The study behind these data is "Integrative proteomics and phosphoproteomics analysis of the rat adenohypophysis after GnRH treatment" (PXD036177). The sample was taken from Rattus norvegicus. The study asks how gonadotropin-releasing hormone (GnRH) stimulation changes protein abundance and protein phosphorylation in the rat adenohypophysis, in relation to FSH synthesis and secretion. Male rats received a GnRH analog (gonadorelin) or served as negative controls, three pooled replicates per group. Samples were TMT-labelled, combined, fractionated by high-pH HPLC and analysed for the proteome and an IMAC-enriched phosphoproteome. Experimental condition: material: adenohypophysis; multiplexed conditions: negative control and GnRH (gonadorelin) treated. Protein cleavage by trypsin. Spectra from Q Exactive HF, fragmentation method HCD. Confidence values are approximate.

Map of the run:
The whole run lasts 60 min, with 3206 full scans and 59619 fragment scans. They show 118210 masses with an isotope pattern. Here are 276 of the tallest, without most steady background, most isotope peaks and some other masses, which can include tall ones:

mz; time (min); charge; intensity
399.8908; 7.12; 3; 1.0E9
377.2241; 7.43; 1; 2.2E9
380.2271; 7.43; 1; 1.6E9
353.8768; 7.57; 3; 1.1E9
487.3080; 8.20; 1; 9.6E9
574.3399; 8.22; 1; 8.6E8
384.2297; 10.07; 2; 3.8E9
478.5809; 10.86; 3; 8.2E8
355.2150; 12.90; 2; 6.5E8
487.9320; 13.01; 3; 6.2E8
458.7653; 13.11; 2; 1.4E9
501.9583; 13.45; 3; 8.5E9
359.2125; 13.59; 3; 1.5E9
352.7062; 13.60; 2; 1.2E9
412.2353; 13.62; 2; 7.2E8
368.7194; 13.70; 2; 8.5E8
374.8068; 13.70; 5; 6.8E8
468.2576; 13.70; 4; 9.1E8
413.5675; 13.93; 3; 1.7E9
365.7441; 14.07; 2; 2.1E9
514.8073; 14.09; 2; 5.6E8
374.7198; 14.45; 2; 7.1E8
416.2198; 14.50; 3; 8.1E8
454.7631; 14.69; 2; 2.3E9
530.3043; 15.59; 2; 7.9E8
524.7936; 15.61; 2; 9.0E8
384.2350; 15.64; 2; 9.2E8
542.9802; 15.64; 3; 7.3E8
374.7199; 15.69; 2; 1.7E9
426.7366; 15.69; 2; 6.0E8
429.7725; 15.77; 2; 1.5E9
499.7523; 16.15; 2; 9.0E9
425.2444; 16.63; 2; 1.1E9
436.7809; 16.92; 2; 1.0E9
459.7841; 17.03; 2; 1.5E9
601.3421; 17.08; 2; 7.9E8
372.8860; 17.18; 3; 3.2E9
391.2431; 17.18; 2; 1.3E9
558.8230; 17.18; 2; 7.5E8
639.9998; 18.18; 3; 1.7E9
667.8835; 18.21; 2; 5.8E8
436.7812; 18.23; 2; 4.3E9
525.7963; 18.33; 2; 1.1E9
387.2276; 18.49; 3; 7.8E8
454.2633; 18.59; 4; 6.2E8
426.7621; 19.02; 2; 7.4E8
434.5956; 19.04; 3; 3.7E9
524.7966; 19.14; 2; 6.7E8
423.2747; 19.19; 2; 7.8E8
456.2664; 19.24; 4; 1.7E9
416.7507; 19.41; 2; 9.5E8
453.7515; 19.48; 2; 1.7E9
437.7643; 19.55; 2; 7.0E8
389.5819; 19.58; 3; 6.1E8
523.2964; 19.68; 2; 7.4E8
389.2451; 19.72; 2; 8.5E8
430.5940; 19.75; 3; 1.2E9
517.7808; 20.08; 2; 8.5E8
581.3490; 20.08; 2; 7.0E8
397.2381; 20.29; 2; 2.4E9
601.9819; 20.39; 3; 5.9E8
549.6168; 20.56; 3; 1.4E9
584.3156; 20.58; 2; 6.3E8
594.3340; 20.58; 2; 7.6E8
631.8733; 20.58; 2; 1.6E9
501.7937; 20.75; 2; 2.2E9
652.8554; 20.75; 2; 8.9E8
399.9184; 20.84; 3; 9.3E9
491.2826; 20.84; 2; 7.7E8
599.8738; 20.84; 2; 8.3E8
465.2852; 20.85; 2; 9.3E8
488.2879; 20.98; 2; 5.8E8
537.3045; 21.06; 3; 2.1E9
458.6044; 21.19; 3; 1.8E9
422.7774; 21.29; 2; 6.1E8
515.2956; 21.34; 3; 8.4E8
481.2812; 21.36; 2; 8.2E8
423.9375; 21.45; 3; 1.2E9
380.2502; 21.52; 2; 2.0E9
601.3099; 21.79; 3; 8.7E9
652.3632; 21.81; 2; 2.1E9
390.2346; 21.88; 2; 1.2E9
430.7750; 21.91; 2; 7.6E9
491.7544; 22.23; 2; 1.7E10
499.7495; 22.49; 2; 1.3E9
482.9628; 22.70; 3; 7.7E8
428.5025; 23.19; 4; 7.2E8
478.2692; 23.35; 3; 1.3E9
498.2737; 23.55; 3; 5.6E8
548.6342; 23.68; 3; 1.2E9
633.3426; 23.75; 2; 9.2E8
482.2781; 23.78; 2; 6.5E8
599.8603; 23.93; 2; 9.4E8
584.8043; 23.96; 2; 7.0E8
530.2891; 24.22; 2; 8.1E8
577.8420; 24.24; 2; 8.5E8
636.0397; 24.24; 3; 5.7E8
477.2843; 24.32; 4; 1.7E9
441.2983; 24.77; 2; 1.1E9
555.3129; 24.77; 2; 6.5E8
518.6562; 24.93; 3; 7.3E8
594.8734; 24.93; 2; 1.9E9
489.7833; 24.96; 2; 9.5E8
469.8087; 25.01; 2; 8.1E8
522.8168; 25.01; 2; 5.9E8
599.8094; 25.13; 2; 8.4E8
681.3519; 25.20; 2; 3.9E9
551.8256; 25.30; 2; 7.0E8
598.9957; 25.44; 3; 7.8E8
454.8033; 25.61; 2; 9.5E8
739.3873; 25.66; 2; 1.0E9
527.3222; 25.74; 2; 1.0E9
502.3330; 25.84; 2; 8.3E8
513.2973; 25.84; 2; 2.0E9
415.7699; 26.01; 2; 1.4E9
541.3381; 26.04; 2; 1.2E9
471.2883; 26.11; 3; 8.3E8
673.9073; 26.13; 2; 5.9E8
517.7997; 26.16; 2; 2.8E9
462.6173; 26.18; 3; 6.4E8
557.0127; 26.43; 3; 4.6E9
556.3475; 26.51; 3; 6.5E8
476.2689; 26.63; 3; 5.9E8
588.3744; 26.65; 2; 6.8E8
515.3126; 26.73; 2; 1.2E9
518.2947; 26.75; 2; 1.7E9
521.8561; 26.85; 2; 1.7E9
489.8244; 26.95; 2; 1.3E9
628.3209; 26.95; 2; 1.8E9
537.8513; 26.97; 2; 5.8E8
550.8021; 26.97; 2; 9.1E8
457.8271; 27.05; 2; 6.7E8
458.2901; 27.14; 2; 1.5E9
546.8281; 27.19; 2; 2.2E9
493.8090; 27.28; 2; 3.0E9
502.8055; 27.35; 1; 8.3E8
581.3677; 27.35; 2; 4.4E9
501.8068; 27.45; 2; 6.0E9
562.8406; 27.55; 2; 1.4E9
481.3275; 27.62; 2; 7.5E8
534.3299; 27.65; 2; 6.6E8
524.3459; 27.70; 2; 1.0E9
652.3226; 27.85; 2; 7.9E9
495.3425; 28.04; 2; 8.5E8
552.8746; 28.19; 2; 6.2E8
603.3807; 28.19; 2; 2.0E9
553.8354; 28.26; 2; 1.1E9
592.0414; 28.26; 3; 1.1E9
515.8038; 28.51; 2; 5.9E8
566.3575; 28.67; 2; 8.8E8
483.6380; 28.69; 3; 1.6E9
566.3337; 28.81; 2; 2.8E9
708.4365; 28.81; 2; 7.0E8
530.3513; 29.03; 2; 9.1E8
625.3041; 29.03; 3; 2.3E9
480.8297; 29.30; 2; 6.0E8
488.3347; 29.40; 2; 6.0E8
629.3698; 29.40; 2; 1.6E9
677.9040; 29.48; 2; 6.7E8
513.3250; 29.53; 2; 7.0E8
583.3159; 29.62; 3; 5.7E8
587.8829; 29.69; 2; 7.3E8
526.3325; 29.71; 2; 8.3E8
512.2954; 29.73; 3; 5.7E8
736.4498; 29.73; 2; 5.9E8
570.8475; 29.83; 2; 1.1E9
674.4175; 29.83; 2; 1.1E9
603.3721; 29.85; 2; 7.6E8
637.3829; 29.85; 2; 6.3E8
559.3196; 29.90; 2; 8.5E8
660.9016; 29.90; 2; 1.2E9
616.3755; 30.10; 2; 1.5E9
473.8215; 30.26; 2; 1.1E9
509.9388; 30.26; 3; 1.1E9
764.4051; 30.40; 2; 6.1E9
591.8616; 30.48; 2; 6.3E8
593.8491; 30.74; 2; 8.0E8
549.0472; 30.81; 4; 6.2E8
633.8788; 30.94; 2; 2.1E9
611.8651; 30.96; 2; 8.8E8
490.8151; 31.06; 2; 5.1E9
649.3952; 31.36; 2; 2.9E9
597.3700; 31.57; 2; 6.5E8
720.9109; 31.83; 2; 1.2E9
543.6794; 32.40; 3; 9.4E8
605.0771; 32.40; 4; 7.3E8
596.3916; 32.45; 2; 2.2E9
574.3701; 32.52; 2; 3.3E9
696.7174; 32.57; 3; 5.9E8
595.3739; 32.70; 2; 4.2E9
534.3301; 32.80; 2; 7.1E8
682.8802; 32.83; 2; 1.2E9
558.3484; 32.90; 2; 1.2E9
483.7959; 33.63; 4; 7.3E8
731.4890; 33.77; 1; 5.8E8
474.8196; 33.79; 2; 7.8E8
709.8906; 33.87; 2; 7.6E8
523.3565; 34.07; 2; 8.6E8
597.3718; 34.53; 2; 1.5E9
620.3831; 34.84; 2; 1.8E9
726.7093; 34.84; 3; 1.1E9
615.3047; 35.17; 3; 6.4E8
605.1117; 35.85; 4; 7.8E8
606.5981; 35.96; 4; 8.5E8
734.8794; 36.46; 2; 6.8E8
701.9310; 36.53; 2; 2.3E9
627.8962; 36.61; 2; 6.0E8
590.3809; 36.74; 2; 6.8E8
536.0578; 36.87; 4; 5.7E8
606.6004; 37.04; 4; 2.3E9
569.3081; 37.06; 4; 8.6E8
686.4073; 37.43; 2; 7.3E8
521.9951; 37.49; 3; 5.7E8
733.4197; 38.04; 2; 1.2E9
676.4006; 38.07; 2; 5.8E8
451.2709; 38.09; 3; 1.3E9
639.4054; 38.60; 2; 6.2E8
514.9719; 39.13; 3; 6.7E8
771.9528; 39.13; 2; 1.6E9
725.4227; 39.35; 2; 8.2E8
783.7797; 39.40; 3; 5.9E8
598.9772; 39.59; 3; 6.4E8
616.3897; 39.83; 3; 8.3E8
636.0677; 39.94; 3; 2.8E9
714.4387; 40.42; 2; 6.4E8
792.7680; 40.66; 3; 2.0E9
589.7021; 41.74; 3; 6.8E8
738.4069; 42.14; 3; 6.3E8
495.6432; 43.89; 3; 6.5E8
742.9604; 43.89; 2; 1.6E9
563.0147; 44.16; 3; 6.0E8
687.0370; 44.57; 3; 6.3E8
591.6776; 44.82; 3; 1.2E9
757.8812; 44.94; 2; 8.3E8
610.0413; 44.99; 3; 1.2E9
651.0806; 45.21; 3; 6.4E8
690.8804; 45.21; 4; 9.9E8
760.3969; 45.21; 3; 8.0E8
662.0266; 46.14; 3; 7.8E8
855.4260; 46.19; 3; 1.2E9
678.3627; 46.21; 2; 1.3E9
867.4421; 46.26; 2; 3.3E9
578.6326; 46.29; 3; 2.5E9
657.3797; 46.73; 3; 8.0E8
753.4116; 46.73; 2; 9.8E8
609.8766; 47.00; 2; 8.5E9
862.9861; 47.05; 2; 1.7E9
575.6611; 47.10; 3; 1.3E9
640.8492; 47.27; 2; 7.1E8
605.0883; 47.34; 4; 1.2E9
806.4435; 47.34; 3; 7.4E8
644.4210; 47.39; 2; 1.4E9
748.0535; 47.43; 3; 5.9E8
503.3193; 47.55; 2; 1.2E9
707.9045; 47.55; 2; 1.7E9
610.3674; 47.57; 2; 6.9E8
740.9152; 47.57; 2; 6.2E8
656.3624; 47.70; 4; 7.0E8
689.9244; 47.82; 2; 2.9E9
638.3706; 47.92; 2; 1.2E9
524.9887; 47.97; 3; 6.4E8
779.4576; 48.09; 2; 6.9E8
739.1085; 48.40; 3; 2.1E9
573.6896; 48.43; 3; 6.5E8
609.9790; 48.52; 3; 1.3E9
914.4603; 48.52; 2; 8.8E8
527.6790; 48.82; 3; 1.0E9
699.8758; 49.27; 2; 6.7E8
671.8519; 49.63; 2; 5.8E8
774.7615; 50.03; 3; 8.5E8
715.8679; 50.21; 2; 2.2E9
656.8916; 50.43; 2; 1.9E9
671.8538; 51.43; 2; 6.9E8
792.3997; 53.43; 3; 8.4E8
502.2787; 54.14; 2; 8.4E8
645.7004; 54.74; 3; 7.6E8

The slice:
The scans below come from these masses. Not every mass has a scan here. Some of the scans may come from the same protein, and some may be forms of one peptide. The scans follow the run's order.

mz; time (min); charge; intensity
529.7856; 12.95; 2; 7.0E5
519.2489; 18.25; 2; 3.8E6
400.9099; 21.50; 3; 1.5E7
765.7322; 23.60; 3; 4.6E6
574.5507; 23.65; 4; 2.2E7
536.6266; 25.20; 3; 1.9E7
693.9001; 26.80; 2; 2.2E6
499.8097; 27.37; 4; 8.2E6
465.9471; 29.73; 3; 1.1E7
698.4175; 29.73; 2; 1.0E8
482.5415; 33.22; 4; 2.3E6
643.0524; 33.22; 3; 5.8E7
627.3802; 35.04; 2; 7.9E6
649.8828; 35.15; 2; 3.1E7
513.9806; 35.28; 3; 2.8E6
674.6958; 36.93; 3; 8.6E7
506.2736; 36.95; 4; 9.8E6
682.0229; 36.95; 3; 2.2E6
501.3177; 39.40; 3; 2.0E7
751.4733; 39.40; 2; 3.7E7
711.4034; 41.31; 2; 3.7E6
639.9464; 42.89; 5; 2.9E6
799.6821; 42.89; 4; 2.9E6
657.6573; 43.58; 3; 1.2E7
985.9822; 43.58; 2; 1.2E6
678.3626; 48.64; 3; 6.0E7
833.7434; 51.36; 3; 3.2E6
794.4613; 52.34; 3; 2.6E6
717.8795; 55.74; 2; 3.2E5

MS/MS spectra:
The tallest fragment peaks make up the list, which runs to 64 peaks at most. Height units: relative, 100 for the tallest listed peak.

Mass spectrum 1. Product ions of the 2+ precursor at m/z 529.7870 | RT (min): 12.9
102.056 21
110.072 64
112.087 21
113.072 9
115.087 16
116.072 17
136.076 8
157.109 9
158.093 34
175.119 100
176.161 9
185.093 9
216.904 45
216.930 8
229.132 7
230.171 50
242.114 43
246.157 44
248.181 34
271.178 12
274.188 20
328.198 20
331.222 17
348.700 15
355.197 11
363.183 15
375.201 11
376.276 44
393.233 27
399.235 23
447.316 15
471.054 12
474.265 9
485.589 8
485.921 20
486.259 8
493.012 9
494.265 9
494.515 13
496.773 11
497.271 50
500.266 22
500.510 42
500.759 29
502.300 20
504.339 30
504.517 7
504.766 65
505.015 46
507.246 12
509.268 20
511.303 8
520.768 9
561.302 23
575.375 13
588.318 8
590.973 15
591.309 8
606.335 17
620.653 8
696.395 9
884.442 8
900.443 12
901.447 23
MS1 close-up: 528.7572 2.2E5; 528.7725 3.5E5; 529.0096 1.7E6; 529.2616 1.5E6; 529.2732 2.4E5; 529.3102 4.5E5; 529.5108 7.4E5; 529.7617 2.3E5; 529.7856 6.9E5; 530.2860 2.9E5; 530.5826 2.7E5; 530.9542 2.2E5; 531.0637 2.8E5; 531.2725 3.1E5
Ions assigned: y1 +R = 175.119, y3 +MG = 363.183, b4 = 696.395, b4++ = 348.700, b6 +MG = 884.442, y1-H2O = 157.109, y1-NH3 = 158.093, E immonium = 102.056, H immonium = 110.072, R-NH3 immonium = 112.087, cleaved tag = 230.171
Call: [TMT6plex]-SLHEMGR (prob. 55%); alternatively [TMT6plex]-ELHSMGR (prob. 5%)
Source protein: Methylthioribose-1-phosphate isomerase (Mri1, Q5HZE4), if the peptide is right

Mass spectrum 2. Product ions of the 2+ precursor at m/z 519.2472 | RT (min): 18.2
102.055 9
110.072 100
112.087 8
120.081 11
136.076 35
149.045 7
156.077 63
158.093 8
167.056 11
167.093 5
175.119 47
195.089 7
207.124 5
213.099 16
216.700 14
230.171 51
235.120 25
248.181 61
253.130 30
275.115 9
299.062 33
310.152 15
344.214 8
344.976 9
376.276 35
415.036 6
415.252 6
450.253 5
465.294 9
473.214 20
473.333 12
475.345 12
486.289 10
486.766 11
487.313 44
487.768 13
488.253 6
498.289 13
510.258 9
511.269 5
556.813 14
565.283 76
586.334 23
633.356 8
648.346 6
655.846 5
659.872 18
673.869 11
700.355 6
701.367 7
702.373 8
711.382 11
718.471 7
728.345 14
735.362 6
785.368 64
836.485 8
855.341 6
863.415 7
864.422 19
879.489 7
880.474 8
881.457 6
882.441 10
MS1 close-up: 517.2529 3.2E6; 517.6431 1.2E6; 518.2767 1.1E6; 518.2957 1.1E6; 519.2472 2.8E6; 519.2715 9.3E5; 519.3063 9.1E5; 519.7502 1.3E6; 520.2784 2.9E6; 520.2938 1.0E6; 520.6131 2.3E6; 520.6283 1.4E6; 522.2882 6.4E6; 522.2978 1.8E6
Ions assigned: y1 +H = 156.077, y2 +P = 253.130, y3 +G = 310.152, y4 +Y = 473.214, b2 +[TMT6plex]-GY = 450.253, b3 +D = 565.283, b4 +Y = 728.345, b5 +G = 785.368, y2-H2O = 235.120, a4 = 700.355, H immonium = 110.072, Y immonium = 136.076, cleaved tag = 230.171
Call: [TMT6plex]-GYDYGPH (prob. 98%)
Source protein: Fatty acid synthase (Fasn, P12785)

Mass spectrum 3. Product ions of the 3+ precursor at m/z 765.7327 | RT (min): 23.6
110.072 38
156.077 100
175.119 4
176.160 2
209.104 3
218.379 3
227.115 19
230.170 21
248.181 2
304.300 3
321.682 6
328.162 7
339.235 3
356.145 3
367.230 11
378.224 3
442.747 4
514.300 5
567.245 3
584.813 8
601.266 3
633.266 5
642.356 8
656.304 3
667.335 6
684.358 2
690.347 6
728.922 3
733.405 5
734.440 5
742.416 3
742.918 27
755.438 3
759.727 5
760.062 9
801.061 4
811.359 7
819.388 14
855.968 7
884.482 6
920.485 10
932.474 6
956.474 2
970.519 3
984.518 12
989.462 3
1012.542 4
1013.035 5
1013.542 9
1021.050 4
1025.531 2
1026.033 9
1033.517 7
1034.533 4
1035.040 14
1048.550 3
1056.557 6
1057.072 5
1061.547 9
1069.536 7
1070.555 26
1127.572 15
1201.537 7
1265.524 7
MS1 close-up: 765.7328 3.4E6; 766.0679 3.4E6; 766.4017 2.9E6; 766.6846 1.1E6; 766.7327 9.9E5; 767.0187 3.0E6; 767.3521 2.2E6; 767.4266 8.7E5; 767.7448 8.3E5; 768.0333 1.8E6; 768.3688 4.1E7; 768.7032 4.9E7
Ions assigned: y1 +H = 156.077, y2 +A = 227.115, y3 +T = 328.162, y7 = 811.359, y8++ +K[TMT6plex] = 584.813, b1 +[TMT6plex]-H = 367.230, b2 +F = 514.300, b3 +Q = 642.356, b3++ = 321.682, b4 +L = 755.438, b4++ = 378.224, b5 +E = 884.482, b5++ = 442.747, b6 +Q = 1012.542, b7 +D = 1127.572, b8++ +K[TMT6plex] = 742.918, b10++ +PE = 855.968, b11++ +E = 920.485, b12++ +Q = 984.518, b13++ +T = 1035.040, b14++ +A = 1070.555, y2-H2O = 209.104, y14-NH3++ = 956.474, b13-H2O++ = 1026.033, b14-H2O++ = 1061.547, a1 = 339.235, parent-H2O+++ = 759.727, parent-NH3+++ = 760.062, PEE internal = 356.145, H immonium = 110.072, cleaved tag = 230.170
Call: [TMT6plex]-HFQLEQDK[TMT6plex]PEEQTAH (prob. 99%)
Source protein: Fatty acid synthase (Fasn, P12785)

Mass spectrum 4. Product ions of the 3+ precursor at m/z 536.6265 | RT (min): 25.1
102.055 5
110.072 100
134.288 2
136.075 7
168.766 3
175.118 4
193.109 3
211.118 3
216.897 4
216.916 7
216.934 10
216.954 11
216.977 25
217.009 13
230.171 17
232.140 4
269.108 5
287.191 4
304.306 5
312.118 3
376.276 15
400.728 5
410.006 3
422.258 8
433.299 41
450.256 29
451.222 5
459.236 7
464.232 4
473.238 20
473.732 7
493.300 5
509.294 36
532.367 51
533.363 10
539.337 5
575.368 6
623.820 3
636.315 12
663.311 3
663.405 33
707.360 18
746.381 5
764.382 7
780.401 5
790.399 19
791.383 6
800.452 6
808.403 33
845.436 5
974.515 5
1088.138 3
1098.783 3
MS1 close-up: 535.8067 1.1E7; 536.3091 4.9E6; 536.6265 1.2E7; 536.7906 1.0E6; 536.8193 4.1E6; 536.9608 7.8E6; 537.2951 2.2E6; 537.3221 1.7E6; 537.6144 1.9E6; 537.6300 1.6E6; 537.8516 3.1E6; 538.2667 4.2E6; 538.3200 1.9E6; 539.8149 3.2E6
Ions assigned: y1 +K[TMT6plex] = 376.276, y2 +G = 433.299, y3 +V = 532.367, y4 +M = 663.405, y5 +H = 800.452, y5++ = 400.728, b4 = 636.315, b5 +A = 707.360, b6 +T = 808.403, b7++ +H = 473.238, y10-NH3++ = 623.820, b6-H2O = 790.399, b7-H2O++ = 464.232, HM internal = 269.108, H immonium = 110.072, Y immonium = 136.075, cleaved tag = 230.171
Call: [TMT6plex]-DAGYATHMVGK[TMT6plex] (prob. 99%)
Source protein: Arylsulfatase B (Arsb, P50430)

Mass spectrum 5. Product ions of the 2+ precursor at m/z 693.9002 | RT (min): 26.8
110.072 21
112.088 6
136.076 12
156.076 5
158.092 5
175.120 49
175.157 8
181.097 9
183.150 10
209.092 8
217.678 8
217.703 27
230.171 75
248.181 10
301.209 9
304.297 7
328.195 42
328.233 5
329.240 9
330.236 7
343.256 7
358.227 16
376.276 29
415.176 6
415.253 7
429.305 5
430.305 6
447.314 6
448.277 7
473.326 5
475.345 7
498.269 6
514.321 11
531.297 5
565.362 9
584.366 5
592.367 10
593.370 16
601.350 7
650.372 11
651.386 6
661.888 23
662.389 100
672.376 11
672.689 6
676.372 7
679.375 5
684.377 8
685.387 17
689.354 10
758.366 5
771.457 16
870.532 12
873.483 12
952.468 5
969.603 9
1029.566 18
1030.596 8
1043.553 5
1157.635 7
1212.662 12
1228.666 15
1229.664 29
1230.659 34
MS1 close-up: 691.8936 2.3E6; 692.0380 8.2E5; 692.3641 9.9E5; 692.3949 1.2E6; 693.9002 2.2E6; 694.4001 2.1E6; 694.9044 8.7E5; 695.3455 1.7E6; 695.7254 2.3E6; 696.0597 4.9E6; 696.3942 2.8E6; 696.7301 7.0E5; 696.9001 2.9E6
Ions assigned: y1 +R = 175.120, y9 = 873.483, y11 +GV = 1029.566, b1 +[TMT6plex]-Q = 358.227, b2 +G = 415.253, b3 +V = 514.321, b4 +S = 601.350, b5 +A = 672.376, b6 +V = 771.457, b7 +V = 870.532, b8 +V = 969.603, b11 +GAD = 1212.662, y1-NH3 = 158.092, a1 = 330.236, parent-NH3++ = 685.387, R-NH3 immonium = 112.088, cleaved tag = 230.171
Call: [TMT6plex]-QGVSAVVVGADR (prob. 99%)
Source protein: Methylthioribose-1-phosphate isomerase (Mri1, Q5HZE4)

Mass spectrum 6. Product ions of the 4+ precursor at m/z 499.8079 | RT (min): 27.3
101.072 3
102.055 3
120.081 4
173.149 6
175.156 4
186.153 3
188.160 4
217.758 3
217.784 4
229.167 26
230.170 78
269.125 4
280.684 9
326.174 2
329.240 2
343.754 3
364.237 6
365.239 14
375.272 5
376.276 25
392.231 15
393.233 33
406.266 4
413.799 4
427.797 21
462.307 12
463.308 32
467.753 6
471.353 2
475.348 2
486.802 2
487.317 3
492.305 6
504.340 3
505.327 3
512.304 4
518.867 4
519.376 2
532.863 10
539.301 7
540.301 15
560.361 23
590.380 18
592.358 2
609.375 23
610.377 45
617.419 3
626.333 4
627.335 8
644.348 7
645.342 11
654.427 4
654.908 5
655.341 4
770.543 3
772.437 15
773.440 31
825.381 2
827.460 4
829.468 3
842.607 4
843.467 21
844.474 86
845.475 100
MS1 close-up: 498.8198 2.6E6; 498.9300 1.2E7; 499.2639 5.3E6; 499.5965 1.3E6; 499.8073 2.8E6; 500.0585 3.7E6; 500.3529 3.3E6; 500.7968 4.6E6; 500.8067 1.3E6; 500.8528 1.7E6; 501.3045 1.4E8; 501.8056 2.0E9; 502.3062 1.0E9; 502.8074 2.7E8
Ions assigned: y1 +K[TMT6plex] = 376.276, y2 +S = 463.308, y3 +P = 560.361, y3++ = 280.684, b1 +[TMT6plex]-V = 329.240, b2++ +K[TMT6plex] = 343.754, b4++ +PA = 427.797, b6++ +PI = 532.863, b7++ +D = 590.380, Q immonium = 101.072, E immonium = 102.055, cleaved tag = 230.170
Call: [TMT6plex]-VK[TMT6plex]PAPIDQEPSK[TMT6plex] (prob. 99%)
Source protein: Serine--tRNA ligase, cytoplasmic (Sars1, Q6P799)

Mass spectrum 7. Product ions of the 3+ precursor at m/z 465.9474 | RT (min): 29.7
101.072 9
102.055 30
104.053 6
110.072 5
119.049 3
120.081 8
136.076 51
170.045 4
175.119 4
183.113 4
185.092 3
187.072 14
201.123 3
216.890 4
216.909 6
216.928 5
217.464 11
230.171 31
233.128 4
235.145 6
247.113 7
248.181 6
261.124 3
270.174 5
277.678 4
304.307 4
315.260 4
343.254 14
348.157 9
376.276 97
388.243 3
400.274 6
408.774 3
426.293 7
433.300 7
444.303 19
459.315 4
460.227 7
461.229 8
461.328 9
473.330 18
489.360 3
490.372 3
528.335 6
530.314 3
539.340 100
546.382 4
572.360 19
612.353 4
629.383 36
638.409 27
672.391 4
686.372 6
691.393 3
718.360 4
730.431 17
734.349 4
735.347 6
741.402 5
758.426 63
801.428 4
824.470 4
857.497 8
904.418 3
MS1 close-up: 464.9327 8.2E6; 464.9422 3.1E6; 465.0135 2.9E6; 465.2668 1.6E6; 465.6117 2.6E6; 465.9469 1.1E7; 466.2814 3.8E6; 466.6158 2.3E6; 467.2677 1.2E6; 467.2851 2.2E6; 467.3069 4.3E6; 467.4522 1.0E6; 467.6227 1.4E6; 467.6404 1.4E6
Ions assigned: y1 +K[TMT6plex] = 376.276, y2 +Y = 539.340, y2++ = 270.174, y3 +V = 638.409, y5 +GE = 824.470, b1 +[TMT6plex]-L = 343.254, b2 +T = 444.303, b3 +Q = 572.360, b4 +G = 629.383, b5 +E = 758.426, b6 +V = 857.497, b2-H2O = 426.293, b4-NH3 = 612.353, b5-NH3 = 741.402, a1 = 315.260, a5 = 730.431, GE internal = 187.072, Q immonium = 101.072, E immonium = 102.055, Y immonium = 136.076, cleaved tag = 230.171
Call: [TMT6plex]-LTQGEVYK[TMT6plex] (prob. 99%)
Source protein: Fatty acid synthase (Fasn, P12785)

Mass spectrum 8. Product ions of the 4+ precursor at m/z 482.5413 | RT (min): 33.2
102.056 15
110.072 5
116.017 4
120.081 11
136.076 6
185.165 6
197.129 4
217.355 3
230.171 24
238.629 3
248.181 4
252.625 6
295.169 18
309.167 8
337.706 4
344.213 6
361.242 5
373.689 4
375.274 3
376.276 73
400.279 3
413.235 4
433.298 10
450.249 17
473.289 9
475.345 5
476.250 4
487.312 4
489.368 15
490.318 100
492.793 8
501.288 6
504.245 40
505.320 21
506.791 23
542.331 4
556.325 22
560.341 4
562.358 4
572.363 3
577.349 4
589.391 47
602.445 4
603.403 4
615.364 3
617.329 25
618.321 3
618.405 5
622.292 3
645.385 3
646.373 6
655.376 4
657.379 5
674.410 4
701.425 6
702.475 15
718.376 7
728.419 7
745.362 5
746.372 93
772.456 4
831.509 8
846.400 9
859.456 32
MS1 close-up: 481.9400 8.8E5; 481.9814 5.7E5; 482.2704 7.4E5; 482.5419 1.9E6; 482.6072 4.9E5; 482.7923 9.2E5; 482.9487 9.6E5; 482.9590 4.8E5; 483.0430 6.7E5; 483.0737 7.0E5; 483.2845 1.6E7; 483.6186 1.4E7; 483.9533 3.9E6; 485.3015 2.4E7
Ions assigned: y1 +K[TMT6plex] = 376.276, y2 +E = 505.320, y3 +L = 618.405, b5++ = 450.249, b6++ +L = 506.791, b7++ +V = 556.325, b9++ +PT = 655.376, y2-H2O = 487.312, b9-H2O++ = 646.373, E immonium = 102.056, cleaved tag = 230.171
Call: [TMT6plex]-RQQEQLVPTLEK[TMT6plex] (prob. 99%)
Source protein: Fatty acid synthase (Fasn, P12785)

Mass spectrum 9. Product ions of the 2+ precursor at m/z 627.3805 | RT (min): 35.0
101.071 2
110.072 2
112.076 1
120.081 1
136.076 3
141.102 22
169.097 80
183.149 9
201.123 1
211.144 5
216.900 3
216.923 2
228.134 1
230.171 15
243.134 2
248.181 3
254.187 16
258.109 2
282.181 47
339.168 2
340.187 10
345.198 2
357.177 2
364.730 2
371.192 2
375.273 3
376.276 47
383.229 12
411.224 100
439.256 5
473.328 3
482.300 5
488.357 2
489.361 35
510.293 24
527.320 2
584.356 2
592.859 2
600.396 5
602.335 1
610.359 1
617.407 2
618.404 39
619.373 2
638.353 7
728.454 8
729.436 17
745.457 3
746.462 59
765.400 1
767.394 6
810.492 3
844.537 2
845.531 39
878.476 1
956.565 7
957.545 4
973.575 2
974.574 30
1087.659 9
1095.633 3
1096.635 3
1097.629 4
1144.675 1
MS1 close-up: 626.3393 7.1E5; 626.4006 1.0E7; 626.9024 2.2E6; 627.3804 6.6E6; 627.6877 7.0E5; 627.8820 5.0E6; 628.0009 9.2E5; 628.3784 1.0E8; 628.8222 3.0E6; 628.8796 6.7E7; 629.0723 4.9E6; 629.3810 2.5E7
Ions assigned: y1 +K[TMT6plex] = 376.276, y2 +L = 489.361, b1 +[TMT6plex]-D = 345.198, b4 +SGL = 602.335, b5 +Y = 765.400, b6 +L = 878.476, Y immonium = 136.076, cleaved tag = 230.171
Call: [TMT6plex]-DSGLYLK[TMT6plex] (prob. 80%); alternatively [TMT6plex]-GSLDYLK[TMT6plex] (prob. 5%)
Source protein: Protein VAC14 homolog (Vac14, Q80W92), if the peptide is right

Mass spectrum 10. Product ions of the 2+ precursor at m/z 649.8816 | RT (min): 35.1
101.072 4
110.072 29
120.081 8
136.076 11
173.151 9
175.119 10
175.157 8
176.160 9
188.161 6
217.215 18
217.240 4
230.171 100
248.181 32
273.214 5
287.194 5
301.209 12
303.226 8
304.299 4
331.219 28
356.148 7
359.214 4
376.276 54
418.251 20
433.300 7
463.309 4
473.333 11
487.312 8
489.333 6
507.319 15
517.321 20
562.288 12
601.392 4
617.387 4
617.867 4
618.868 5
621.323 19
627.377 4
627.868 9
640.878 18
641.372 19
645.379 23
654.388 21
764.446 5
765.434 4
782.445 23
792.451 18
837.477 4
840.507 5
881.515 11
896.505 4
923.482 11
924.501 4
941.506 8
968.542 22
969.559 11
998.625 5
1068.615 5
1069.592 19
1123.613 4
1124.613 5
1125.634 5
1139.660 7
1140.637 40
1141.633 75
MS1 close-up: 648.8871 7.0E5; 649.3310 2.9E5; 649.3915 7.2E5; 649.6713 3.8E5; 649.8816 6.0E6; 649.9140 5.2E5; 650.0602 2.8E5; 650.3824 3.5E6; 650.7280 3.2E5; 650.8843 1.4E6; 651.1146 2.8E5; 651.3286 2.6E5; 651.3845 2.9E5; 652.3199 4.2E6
Ions assigned: y1 +K[TMT6plex] = 376.276, y2 +M = 507.319, y3 +F = 654.388, y4 +Q = 782.445, y5 +V = 881.515, y6 +S = 968.542, b1 +[TMT6plex]-T = 331.219, b2 +S = 418.251, b3 +V = 517.321, b4 +Q = 645.379, b5 +F = 792.451, b6 +M = 923.482, a1 = 303.226, a4 = 617.387, parent-H2O++ = 640.878, parent-NH3++ = 641.372, Q immonium = 101.072, F immonium = 120.081, cleaved tag = 230.171
Call: [TMT6plex]-TSVQFMK[TMT6plex] (prob. 99%)
Source protein: Fatty acid synthase (Fasn, P12785)

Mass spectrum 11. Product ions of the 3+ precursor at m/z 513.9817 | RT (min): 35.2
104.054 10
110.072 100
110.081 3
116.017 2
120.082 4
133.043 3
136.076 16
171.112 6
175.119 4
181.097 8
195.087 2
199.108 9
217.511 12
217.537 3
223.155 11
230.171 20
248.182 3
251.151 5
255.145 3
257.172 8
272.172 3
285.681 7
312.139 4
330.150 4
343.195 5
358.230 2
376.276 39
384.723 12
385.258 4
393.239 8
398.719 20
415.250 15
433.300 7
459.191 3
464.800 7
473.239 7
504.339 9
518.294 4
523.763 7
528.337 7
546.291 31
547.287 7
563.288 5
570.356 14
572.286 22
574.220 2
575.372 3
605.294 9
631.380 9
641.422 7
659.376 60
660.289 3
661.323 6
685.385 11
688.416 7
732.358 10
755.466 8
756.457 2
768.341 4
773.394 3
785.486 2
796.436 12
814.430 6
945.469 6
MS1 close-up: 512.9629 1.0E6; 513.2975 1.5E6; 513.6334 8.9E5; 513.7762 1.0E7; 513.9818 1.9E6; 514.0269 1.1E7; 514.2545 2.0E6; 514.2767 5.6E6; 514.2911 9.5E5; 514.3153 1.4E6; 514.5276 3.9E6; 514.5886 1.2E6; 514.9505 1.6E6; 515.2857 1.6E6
Ions assigned: y1 +K[TMT6plex] = 376.276, y4 +PNT = 688.416, y5 +P = 785.486, y5++ = 393.239, b2 +[TMT6plex]-AN = 415.250, b3 +L = 528.337, b4 +L = 641.422, b5 +N = 755.466, y5-NH3++ = 384.723, cleaved tag = 230.171
Call: [TMT6plex]-ANLLNPPNTK[TMT6plex] (prob. 99%)
Source protein: Protein VAC14 homolog (Vac14, Q80W92)

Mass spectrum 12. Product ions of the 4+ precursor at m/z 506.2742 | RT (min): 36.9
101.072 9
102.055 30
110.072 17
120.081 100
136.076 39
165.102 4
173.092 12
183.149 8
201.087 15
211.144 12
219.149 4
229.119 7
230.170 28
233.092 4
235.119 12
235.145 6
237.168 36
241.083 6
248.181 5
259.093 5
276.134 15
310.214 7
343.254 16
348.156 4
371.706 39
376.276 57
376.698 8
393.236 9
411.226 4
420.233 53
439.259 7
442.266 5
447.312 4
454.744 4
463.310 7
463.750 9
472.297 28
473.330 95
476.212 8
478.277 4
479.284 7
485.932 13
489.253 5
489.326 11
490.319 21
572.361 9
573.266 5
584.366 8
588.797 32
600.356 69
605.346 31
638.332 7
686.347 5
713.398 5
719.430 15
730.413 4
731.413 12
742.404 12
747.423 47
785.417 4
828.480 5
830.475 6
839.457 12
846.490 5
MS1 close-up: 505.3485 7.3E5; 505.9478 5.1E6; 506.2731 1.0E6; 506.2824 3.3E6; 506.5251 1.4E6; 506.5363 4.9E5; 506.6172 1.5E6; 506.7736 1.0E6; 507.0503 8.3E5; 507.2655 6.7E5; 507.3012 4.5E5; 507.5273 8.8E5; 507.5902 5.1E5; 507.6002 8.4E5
Ions assigned: y1 +K[TMT6plex] = 376.276, y2 +N = 490.319, y3 +D = 605.346, y4 +H = 742.404, y4++ = 371.706, y5 +P = 839.457, y5++ = 420.233, y6++ +S = 463.750, y8++ +YS = 588.797, y9++ +V = 638.332, b1 +[TMT6plex]-I = 343.254, b2 +E = 472.297, b3 +Q = 600.356, b4 +F = 747.423, b5 +V = 846.490, y5-H2O++ = 411.226, y6-H2O++ = 454.744, b5-H2O = 828.480, a3 = 572.361, a4 = 719.430, PH internal = 235.119, QF internal = 276.134, Q immonium = 101.072, E immonium = 102.055, H immonium = 110.072, F immonium = 120.081, Y immonium = 136.076, cleaved tag = 230.170
Call: [TMT6plex]-IEQFVYSSPHDNK[TMT6plex] (prob. 99%)
Source protein: Serine--tRNA ligase, cytoplasmic (Sars1, Q6P799)

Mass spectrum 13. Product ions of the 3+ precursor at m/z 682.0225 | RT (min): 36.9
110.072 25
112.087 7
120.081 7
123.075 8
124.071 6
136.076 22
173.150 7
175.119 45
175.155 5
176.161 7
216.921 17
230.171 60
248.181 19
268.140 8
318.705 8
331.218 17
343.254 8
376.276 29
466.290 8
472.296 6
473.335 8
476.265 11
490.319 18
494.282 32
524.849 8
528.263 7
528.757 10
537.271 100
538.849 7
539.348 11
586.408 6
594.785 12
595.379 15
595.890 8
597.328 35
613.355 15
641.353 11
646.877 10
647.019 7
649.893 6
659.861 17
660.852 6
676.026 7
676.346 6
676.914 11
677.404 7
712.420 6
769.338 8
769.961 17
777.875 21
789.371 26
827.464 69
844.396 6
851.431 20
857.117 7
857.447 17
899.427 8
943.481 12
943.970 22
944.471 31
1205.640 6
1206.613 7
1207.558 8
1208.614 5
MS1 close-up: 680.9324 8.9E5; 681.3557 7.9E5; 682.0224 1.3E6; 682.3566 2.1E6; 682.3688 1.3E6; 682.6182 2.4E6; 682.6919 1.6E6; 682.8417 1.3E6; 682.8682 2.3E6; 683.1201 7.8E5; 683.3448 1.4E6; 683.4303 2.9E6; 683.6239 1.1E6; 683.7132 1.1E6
Ions assigned: -
Call: no reliable match

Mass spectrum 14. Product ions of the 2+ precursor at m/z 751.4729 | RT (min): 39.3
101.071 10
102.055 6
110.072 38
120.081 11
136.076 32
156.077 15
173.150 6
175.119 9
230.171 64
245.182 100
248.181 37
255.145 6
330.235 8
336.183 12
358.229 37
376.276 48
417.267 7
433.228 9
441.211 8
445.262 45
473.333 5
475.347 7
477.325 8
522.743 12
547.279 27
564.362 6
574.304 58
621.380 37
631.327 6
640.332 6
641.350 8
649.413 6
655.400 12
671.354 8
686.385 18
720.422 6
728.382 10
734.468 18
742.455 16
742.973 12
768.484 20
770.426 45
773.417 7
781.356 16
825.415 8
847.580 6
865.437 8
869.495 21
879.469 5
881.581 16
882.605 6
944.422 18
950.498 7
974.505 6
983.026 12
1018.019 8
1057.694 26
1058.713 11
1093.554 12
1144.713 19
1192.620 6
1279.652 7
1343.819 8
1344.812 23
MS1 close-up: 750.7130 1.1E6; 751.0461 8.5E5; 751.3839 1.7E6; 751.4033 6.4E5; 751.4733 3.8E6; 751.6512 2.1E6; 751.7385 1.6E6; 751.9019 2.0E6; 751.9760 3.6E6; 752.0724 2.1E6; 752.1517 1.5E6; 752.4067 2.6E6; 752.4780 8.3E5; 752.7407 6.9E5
Ions assigned: y1 +K[TMT6plex] = 376.276, y2 +T = 477.325, y3 +S = 564.362, y4 +G = 621.380, y5 +I = 734.468, y8 +PLL = 1057.694, y9 +S = 1144.713, b1 +[TMT6plex]-Q = 358.229, b2 +S = 445.262, b4 +PL = 655.400, b5 +L = 768.484, b6 +I = 881.581, a1 = 330.235, a2 = 417.267, Q immonium = 101.071, cleaved tag = 230.171
Call: [TMT6plex]-QSPLLIGSTK[TMT6plex] (prob. 99%)
Source protein: Fatty acid synthase (Fasn, P12785)

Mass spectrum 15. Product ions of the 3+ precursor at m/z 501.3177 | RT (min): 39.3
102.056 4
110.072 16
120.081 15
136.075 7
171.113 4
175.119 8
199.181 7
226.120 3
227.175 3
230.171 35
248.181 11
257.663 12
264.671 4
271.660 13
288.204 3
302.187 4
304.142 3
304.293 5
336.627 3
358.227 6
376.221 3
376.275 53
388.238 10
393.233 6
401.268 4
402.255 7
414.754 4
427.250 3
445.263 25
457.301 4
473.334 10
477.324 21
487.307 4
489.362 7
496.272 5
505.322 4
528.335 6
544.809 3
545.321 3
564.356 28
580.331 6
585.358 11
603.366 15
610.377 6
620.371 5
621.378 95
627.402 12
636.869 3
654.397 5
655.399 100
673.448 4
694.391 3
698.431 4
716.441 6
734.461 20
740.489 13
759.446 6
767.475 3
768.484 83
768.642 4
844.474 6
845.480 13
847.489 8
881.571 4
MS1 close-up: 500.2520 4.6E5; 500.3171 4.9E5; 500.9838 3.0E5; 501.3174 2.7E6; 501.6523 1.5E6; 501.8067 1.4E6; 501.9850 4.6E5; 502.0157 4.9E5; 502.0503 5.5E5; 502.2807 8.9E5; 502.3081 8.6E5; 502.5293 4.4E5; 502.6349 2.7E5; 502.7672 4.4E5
Same neutral mass as scan 14, in a different charge state and at about the same time. Recurring here: scan 14's b4, b5, b6, y1, y2, y3, y4 and y5.
Ions assigned: y1 +K[TMT6plex] = 376.275, y2 +T = 477.324, y3 +S = 564.356, y4 +G = 621.378, y5 +I = 734.461, b1 +[TMT6plex]-Q = 358.227, b2 +S = 445.263, b4 +PL = 655.399, b5 +L = 768.484, b6 +I = 881.571, y4-H2O = 603.366, y4-H2O++ = 302.187, b2-H2O = 427.250, a4 = 627.402, a5 = 740.489, IG internal = 171.113, LL-CO internal = 199.181, LL internal = 227.175, cleaved tag = 230.171
Call: [TMT6plex]-QSPLLIGSTK[TMT6plex] (prob. 99%)
Source protein: Fatty acid synthase (Fasn, P12785)

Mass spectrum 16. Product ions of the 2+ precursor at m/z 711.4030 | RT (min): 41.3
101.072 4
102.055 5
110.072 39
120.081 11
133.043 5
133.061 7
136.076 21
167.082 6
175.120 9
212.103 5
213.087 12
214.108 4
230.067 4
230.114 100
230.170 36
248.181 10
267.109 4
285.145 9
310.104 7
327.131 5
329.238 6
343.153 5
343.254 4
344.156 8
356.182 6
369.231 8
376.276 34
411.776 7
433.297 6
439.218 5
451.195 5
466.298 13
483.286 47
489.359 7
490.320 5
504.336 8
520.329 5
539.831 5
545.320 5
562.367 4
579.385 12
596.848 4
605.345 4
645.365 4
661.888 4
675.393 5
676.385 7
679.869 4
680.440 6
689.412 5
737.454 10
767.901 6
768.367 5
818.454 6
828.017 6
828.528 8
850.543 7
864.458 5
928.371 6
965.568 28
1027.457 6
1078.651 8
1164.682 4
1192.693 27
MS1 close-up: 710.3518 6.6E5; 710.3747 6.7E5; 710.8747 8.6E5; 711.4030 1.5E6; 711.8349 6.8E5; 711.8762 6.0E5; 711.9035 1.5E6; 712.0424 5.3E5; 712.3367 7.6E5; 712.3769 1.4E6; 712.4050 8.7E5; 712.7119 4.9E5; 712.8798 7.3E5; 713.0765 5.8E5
Ions assigned: y1 +N = 133.061, y2 +P = 230.114, y3 +N = 344.156, b1 +[TMT6plex]-V = 329.238, b2 +H = 466.298, b3 +L = 579.385, b4 +T = 680.440, b5 +G = 737.454, b5++ = 369.231, b6 +I = 850.543, b7 +D = 965.568, b7++ = 483.286, b8 +I = 1078.651, b8++ = 539.831, b9 +N = 1192.693, b9++ = 596.848, b10++ +P = 645.365, y2-H2O = 212.103, y2-NH3 = 213.087, y3-NH3 = 327.131, H immonium = 110.072, cleaved tag = 230.170
Call: [TMT6plex]-VHLTGIDINPN (prob. 99%)
Source protein: Fatty acid synthase (Fasn, P12785)

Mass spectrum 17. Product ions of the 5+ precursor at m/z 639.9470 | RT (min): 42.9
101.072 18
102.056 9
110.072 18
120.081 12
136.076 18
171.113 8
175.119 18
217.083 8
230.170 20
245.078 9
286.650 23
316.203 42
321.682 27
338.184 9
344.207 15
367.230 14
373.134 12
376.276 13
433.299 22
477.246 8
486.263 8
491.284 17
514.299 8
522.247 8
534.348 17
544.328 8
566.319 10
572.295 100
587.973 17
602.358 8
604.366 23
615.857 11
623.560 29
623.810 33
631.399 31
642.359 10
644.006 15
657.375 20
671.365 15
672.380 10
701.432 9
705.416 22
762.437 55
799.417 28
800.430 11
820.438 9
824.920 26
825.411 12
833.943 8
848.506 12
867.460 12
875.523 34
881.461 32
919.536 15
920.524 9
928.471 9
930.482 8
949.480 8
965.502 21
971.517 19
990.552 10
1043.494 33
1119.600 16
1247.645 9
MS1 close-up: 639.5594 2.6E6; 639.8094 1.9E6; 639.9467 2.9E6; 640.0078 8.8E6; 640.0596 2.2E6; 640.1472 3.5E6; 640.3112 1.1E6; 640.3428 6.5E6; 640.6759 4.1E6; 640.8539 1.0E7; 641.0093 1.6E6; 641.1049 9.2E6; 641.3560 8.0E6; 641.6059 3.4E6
Relative to scan 3, the neutral mass is about 900.52 Da heavier. Recurring here: scan 3's b1, b2, b3 and b3++.
Ions assigned: y1 +R = 175.119, y5 = 602.358, y6 +V = 701.432, y7 +F = 848.506, y8 +A = 919.536, b1 +[TMT6plex]-H = 367.230, b2 +F = 514.299, b3 +Q = 642.359, b3++ = 321.682, b5-NH3 = 867.460, Q immonium = 101.072, E immonium = 102.056, H immonium = 110.072, F immonium = 120.081, cleaved tag = 230.170
Call: [TMT6plex]-HFQLEQDK[TMT6plex]PEEQTAHAFVNVLTR (prob. 90%)
Source protein: Fatty acid synthase (Fasn, P12785)

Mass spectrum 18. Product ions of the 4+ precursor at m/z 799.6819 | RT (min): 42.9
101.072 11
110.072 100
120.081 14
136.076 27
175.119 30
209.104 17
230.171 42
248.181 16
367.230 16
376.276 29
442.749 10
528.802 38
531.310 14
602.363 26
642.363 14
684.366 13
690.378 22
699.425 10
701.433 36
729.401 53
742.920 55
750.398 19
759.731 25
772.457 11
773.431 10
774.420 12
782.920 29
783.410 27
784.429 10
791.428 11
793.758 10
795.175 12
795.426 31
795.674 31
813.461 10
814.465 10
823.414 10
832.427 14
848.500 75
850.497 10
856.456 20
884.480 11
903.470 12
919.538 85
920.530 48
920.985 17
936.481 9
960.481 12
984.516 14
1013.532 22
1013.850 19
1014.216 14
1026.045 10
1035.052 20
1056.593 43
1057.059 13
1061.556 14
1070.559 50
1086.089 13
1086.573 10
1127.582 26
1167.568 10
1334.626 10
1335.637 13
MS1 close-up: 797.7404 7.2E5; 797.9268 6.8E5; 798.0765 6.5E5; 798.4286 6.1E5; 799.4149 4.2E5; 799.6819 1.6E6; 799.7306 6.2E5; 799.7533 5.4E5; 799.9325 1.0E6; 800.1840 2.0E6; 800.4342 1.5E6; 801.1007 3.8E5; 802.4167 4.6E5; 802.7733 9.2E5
The same neutral mass as scan 17, in a different charge state and at about the same time. The peaks in common include that scan's b1, b3, y1, y5, y6, y7 and y8.
Ions assigned: y1 +R = 175.119, y5 = 602.363, y6 +V = 701.433, y7 +F = 848.500, y8 +A = 919.538, y9 +H = 1056.593, y9++ = 528.802, y15++ = 856.456, y16+++ +K[TMT6plex] = 690.378, b1 +[TMT6plex]-H = 367.230, b3 +FQ = 642.363, b5 +LE = 884.480, b5++ = 442.749, b7 +QD = 1127.582, b8++ +K[TMT6plex] = 742.920, b12++ = 984.516, b13++ +T = 1035.052, b14++ +A = 1070.559, b15+++ +H = 759.731, b16+++ +A = 783.410, b17+++ +F = 832.427, b19+++ +VN = 903.470, b20+++ +V = 936.481, b9-NH3++ = 782.920, b13-H2O++ = 1026.045, b14-H2O++ = 1061.556, parent-H2O++++ = 795.175, parent-NH3++++ = 795.426, AH internal = 209.104, Q immonium = 101.072, H immonium = 110.072, F immonium = 120.081, cleaved tag = 230.171, parent-NH3++++ 13C = 795.674
Call: [TMT6plex]-HFQLEQDK[TMT6plex]PEEQTAHAFVNVLTR (prob. 99%)
Source protein: Fatty acid synthase (Fasn, P12785)

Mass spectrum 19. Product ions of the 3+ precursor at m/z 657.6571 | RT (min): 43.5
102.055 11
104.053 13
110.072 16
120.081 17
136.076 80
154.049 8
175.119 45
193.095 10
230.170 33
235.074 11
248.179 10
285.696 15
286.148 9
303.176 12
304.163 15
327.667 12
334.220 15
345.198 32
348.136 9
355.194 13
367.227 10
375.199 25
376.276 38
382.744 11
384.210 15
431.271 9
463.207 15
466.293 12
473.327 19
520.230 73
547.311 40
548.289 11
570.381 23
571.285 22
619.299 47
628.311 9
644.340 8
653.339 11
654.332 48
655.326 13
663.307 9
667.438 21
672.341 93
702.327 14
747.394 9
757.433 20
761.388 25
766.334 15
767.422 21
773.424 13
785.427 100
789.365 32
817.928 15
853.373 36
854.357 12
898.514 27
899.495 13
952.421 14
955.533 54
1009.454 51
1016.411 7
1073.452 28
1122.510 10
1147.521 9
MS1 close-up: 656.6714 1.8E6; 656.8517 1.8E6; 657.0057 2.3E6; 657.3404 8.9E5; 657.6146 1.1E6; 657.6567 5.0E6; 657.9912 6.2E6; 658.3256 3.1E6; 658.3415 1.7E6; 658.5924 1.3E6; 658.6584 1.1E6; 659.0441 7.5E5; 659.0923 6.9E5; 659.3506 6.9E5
Ions assigned: y1 +R = 175.119, y2 +Q = 303.176, y3 +C[Carbamidomethyl] = 463.207, y4 +G = 520.230, y5 +V = 619.299, y6 +M[Oxidation] = 766.334, y7 +S = 853.373, y9 +GY = 1073.452, b1 +[TMT6plex]-D = 345.198, b4 +PET = 672.341, b5 +L = 785.427, b6 +L = 898.514, b7 +G = 955.533, y2-NH3 = 286.148, y7-CH4SO = 789.365, y9-CH4SO = 1009.454, b4-H2O = 654.332, b5-H2O = 767.422, a5 = 757.433, SM[Oxidation] internal = 235.074, E immonium = 102.055, M immonium = 104.053, Y immonium = 136.076, cleaved tag = 230.170
Call: [TMT6plex]-DPETLLGYSM[Oxidation]VGC[Carbamidomethyl]QR (prob. 99%)
Source protein: Fatty acid synthase (Fasn, P12785)

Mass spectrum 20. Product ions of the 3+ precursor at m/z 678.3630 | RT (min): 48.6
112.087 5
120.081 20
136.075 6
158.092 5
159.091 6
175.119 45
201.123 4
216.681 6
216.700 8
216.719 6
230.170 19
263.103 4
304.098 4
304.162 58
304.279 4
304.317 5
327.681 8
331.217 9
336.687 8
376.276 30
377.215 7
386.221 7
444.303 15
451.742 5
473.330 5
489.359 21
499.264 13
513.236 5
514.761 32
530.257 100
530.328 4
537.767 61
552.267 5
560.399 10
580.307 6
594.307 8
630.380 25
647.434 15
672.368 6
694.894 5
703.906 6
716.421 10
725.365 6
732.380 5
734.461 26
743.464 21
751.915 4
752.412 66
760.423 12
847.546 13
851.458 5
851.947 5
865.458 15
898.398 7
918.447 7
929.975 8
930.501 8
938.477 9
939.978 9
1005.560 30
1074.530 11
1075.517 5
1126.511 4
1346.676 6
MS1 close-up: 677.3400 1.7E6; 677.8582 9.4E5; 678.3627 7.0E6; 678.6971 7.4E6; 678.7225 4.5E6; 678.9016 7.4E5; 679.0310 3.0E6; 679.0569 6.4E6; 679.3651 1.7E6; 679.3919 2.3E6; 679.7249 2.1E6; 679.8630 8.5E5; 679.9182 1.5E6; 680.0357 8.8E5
Ions assigned: y1 +R = 175.119, y2 +E = 304.162, y4 +PE = 530.257, y8++ = 514.761, b1 +[TMT6plex]-T = 331.217, b2 +L = 444.303, b3 +W = 630.380, b4 +L = 743.464, b6 +FD = 1005.560, b9++ +INR = 694.894, b10++ +D = 752.412, b12++ +PE = 865.458, b13++ +E = 929.975, y1-NH3 = 158.092, y4-NH3 = 513.236, y7-NH3 = 898.398, y9-NH3 = 1126.511, FD internal = 263.103, DINR internal = 499.264, R-NH3 immonium = 112.087, F immonium = 120.081, W immonium = 159.091, cleaved tag = 230.170
Call: [TMT6plex]-TLWLFDINRDPEER (prob. 99%)
Source protein: Arylsulfatase B (Arsb, P50430)

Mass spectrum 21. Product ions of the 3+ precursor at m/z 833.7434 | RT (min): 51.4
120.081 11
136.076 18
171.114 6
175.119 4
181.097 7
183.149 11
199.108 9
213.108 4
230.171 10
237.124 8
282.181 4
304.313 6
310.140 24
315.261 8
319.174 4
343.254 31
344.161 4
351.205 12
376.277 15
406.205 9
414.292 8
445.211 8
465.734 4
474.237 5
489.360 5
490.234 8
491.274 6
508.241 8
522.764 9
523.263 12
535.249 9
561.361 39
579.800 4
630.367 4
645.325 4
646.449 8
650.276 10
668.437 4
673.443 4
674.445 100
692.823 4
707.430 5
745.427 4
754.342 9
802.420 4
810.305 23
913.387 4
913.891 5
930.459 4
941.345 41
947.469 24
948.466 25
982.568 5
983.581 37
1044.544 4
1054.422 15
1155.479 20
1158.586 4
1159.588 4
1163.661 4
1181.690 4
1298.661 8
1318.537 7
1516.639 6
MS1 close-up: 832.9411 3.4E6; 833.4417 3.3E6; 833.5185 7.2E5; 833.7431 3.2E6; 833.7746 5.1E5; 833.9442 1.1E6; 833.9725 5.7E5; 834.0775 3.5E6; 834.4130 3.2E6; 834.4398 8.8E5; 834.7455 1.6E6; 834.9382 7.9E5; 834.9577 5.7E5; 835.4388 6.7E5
Ions assigned: y1 +R = 175.119, y3 +GS = 319.174, y4 +S = 406.205, y5 +E = 535.249, y6 +D = 650.276, y7 +C[Carbamidomethyl] = 810.305, y8 +M = 941.345, y9 +L = 1054.422, y10 +T = 1155.479, y11 +Y = 1318.537, y13 +PT = 1516.639, y16++ +PPD = 913.387, b1 +[TMT6plex]-L = 343.254, b2 +A = 414.292, b3 +F = 561.361, b4 +L = 674.445, b7 +PPD = 983.581, b9 +PT = 1181.690, b9-H2O = 1163.661, a1 = 315.261, a4 = 646.449, PT-CO internal = 171.114, PT-H2O internal = 181.097, PT internal = 199.108, PPD internal = 310.140, PPDPT internal = 508.241, F immonium = 120.081, Y immonium = 136.076, cleaved tag = 230.171, y16++ 13C = 913.891
Call: [TMT6plex]-LAFLPPDPTYTLMC[Carbamidomethyl]DESGSR (prob. 99%)
Source protein: Alpha/beta hydrolase domain-containing protein 17B (Abhd17b, Q6AY17)

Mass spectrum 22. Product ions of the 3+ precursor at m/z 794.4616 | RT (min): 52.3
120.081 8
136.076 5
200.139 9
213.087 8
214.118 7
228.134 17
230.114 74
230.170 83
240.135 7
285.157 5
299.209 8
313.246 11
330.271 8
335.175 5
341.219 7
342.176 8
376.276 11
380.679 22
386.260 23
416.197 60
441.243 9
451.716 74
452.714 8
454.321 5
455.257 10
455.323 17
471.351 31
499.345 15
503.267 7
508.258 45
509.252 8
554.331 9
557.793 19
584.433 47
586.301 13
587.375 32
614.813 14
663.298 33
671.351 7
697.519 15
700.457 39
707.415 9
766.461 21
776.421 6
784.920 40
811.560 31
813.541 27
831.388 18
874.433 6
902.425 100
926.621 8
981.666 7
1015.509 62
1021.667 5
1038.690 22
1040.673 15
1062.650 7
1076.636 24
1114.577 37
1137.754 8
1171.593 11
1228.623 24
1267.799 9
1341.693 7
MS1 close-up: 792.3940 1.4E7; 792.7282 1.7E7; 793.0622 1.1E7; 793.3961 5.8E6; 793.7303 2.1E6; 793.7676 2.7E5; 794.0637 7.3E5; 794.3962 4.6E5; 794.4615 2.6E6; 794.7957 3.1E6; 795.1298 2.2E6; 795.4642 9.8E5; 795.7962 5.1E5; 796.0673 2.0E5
Ions assigned: y2 +PN = 230.114, y3 +K[TMT6plex] = 587.375, y4 +L = 700.457, y5 +L = 813.541, y6 +L = 926.621, y7 +N = 1040.673, y10 +GGI = 1267.799, b3 +[TMT6plex]-SGE = 503.267, b4 +C[Carbamidomethyl] = 663.298, b6 +PA = 831.388, b7 +A = 902.425, b8 +I = 1015.509, b9 +V = 1114.577, b10 +G = 1171.593, b11 +G = 1228.623, b12 +I = 1341.693, b17++ = 1076.636, y2-NH3 = 213.087, a7 = 874.433, VGG internal = 214.118, GGI internal = 228.134, PAA internal = 240.135, GIN internal = 285.157, INL internal = 341.219, GGIN internal = 342.176, LLK[TMT6plex] internal = 584.433, LLLK[TMT6plex] internal = 697.519, cleaved tag = 230.170
Call: [TMT6plex]-SGEC[Carbamidomethyl]PAAIVGGINLLLK[TMT6plex]PN (prob. 99%)
Source protein: Fatty acid synthase (Fasn, P12785)

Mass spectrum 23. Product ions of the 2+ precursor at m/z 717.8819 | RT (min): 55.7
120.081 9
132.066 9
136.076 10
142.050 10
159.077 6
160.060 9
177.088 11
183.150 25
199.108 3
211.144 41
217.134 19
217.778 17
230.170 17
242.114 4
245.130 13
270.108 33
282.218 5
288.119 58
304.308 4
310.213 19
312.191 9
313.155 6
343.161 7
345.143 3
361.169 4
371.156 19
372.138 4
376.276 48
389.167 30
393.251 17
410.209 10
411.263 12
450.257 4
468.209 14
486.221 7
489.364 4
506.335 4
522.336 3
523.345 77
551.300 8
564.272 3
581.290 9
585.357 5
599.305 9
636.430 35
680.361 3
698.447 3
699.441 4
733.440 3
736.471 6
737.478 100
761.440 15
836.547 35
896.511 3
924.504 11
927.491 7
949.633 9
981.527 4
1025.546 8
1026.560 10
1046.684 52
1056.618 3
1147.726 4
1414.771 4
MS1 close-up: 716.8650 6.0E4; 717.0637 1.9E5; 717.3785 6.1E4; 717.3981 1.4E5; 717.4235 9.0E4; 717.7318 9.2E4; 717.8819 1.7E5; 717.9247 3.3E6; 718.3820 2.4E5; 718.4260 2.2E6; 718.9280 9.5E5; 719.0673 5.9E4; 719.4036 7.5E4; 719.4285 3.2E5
Ions assigned: y2 +FF = 313.155, y3 +P = 410.209, b2 +[TMT6plex]-GY = 450.257, b3 +T = 551.300, b5 +PI = 761.440, b6 +Y = 924.504, b7 +T = 1025.546, a6 = 896.511, F immonium = 120.081, Y immonium = 136.076, cleaved tag = 230.170
Call: [TMT6plex]-GYTPIYTPFF (prob. 70%)
Source protein: Serine--tRNA ligase, cytoplasmic (Sars1, Q6P799), if the peptide is right

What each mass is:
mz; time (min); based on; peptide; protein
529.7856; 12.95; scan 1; [TMT6plex]-SLHEMGR (uncertain); Mri1, if the peptide is right
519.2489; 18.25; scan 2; [TMT6plex]-GYDYGPH; Fasn
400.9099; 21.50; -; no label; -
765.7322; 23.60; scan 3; [TMT6plex]-HFQLEQDK[TMT6plex]PEEQTAH; Fasn
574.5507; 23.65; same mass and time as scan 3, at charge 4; [TMT6plex]-HFQLEQDK[TMT6plex]PEEQTAH; Fasn
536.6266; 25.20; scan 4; [TMT6plex]-DAGYATHMVGK[TMT6plex]; Arsb
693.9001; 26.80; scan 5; [TMT6plex]-QGVSAVVVGADR; Mri1
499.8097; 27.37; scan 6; [TMT6plex]-VK[TMT6plex]PAPIDQEPSK[TMT6plex]; Sars1
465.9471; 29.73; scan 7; [TMT6plex]-LTQGEVYK[TMT6plex]; Fasn
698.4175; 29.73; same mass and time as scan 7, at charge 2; [TMT6plex]-LTQGEVYK[TMT6plex]; Fasn
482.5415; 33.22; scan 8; [TMT6plex]-RQQEQLVPTLEK[TMT6plex]; Fasn
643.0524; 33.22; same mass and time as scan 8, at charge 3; [TMT6plex]-RQQEQLVPTLEK[TMT6plex]; Fasn
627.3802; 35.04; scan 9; [TMT6plex]-DSGLYLK[TMT6plex] (uncertain); Vac14, if the peptide is right
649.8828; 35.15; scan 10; [TMT6plex]-TSVQFMK[TMT6plex]; Fasn
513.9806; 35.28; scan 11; [TMT6plex]-ANLLNPPNTK[TMT6plex]; Vac14
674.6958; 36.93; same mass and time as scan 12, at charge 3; [TMT6plex]-IEQFVYSSPHDNK[TMT6plex]; Sars1
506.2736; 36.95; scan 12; [TMT6plex]-IEQFVYSSPHDNK[TMT6plex]; Sars1
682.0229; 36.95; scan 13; no label; -
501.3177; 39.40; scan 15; [TMT6plex]-QSPLLIGSTK[TMT6plex]; Fasn
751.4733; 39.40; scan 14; [TMT6plex]-QSPLLIGSTK[TMT6plex]; Fasn
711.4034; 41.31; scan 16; [TMT6plex]-VHLTGIDINPN; Fasn
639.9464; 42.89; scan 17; [TMT6plex]-HFQLEQDK[TMT6plex]PEEQTAHAFVNVLTR; Fasn
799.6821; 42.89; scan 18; [TMT6plex]-HFQLEQDK[TMT6plex]PEEQTAHAFVNVLTR; Fasn
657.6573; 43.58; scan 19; [TMT6plex]-DPETLLGYSM[Oxidation]VGC[Carbamidomethyl]QR; Fasn
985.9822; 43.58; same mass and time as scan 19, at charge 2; [TMT6plex]-DPETLLGYSM[Oxidation]VGC[Carbamidomethyl]QR; Fasn
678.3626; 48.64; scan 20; [TMT6plex]-TLWLFDINRDPEER; Arsb
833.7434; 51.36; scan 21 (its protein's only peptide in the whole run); [TMT6plex]-LAFLPPDPTYTLMC[Carbamidomethyl]DESGSR; Abhd17b (rests on one peptide)
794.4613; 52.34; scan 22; [TMT6plex]-SGEC[Carbamidomethyl]PAAIVGGINLLLK[TMT6plex]PN; Fasn
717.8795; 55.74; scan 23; [TMT6plex]-GYTPIYTPFF (uncertain); Sars1, if the peptide is right

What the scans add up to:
- Scans 2, 3, 7, 8, 10, 14, 15, 16, 17, 18, 19 and 22: 10 peptides of Fatty acid synthase (Fasn, P12785). These scans cover residues 123-137, 177-202, 317-326, 803-813, 986-993, 999-1005, 1106-1117 and 1509-1531 of its 2505 residues.
- Scans 4 and 20: 2 peptides of Arylsulfatase B (Arsb, P50430). These scans cover residues 130-140 and 466-479 of its 528 residues.
- Scans 6 and 12: 2 peptides of Serine--tRNA ligase, cytoplasmic (Sars1, Q6P799). These scans cover residues 324-336 and 471-482 of its 512 residues. Scan 23 may belong here too.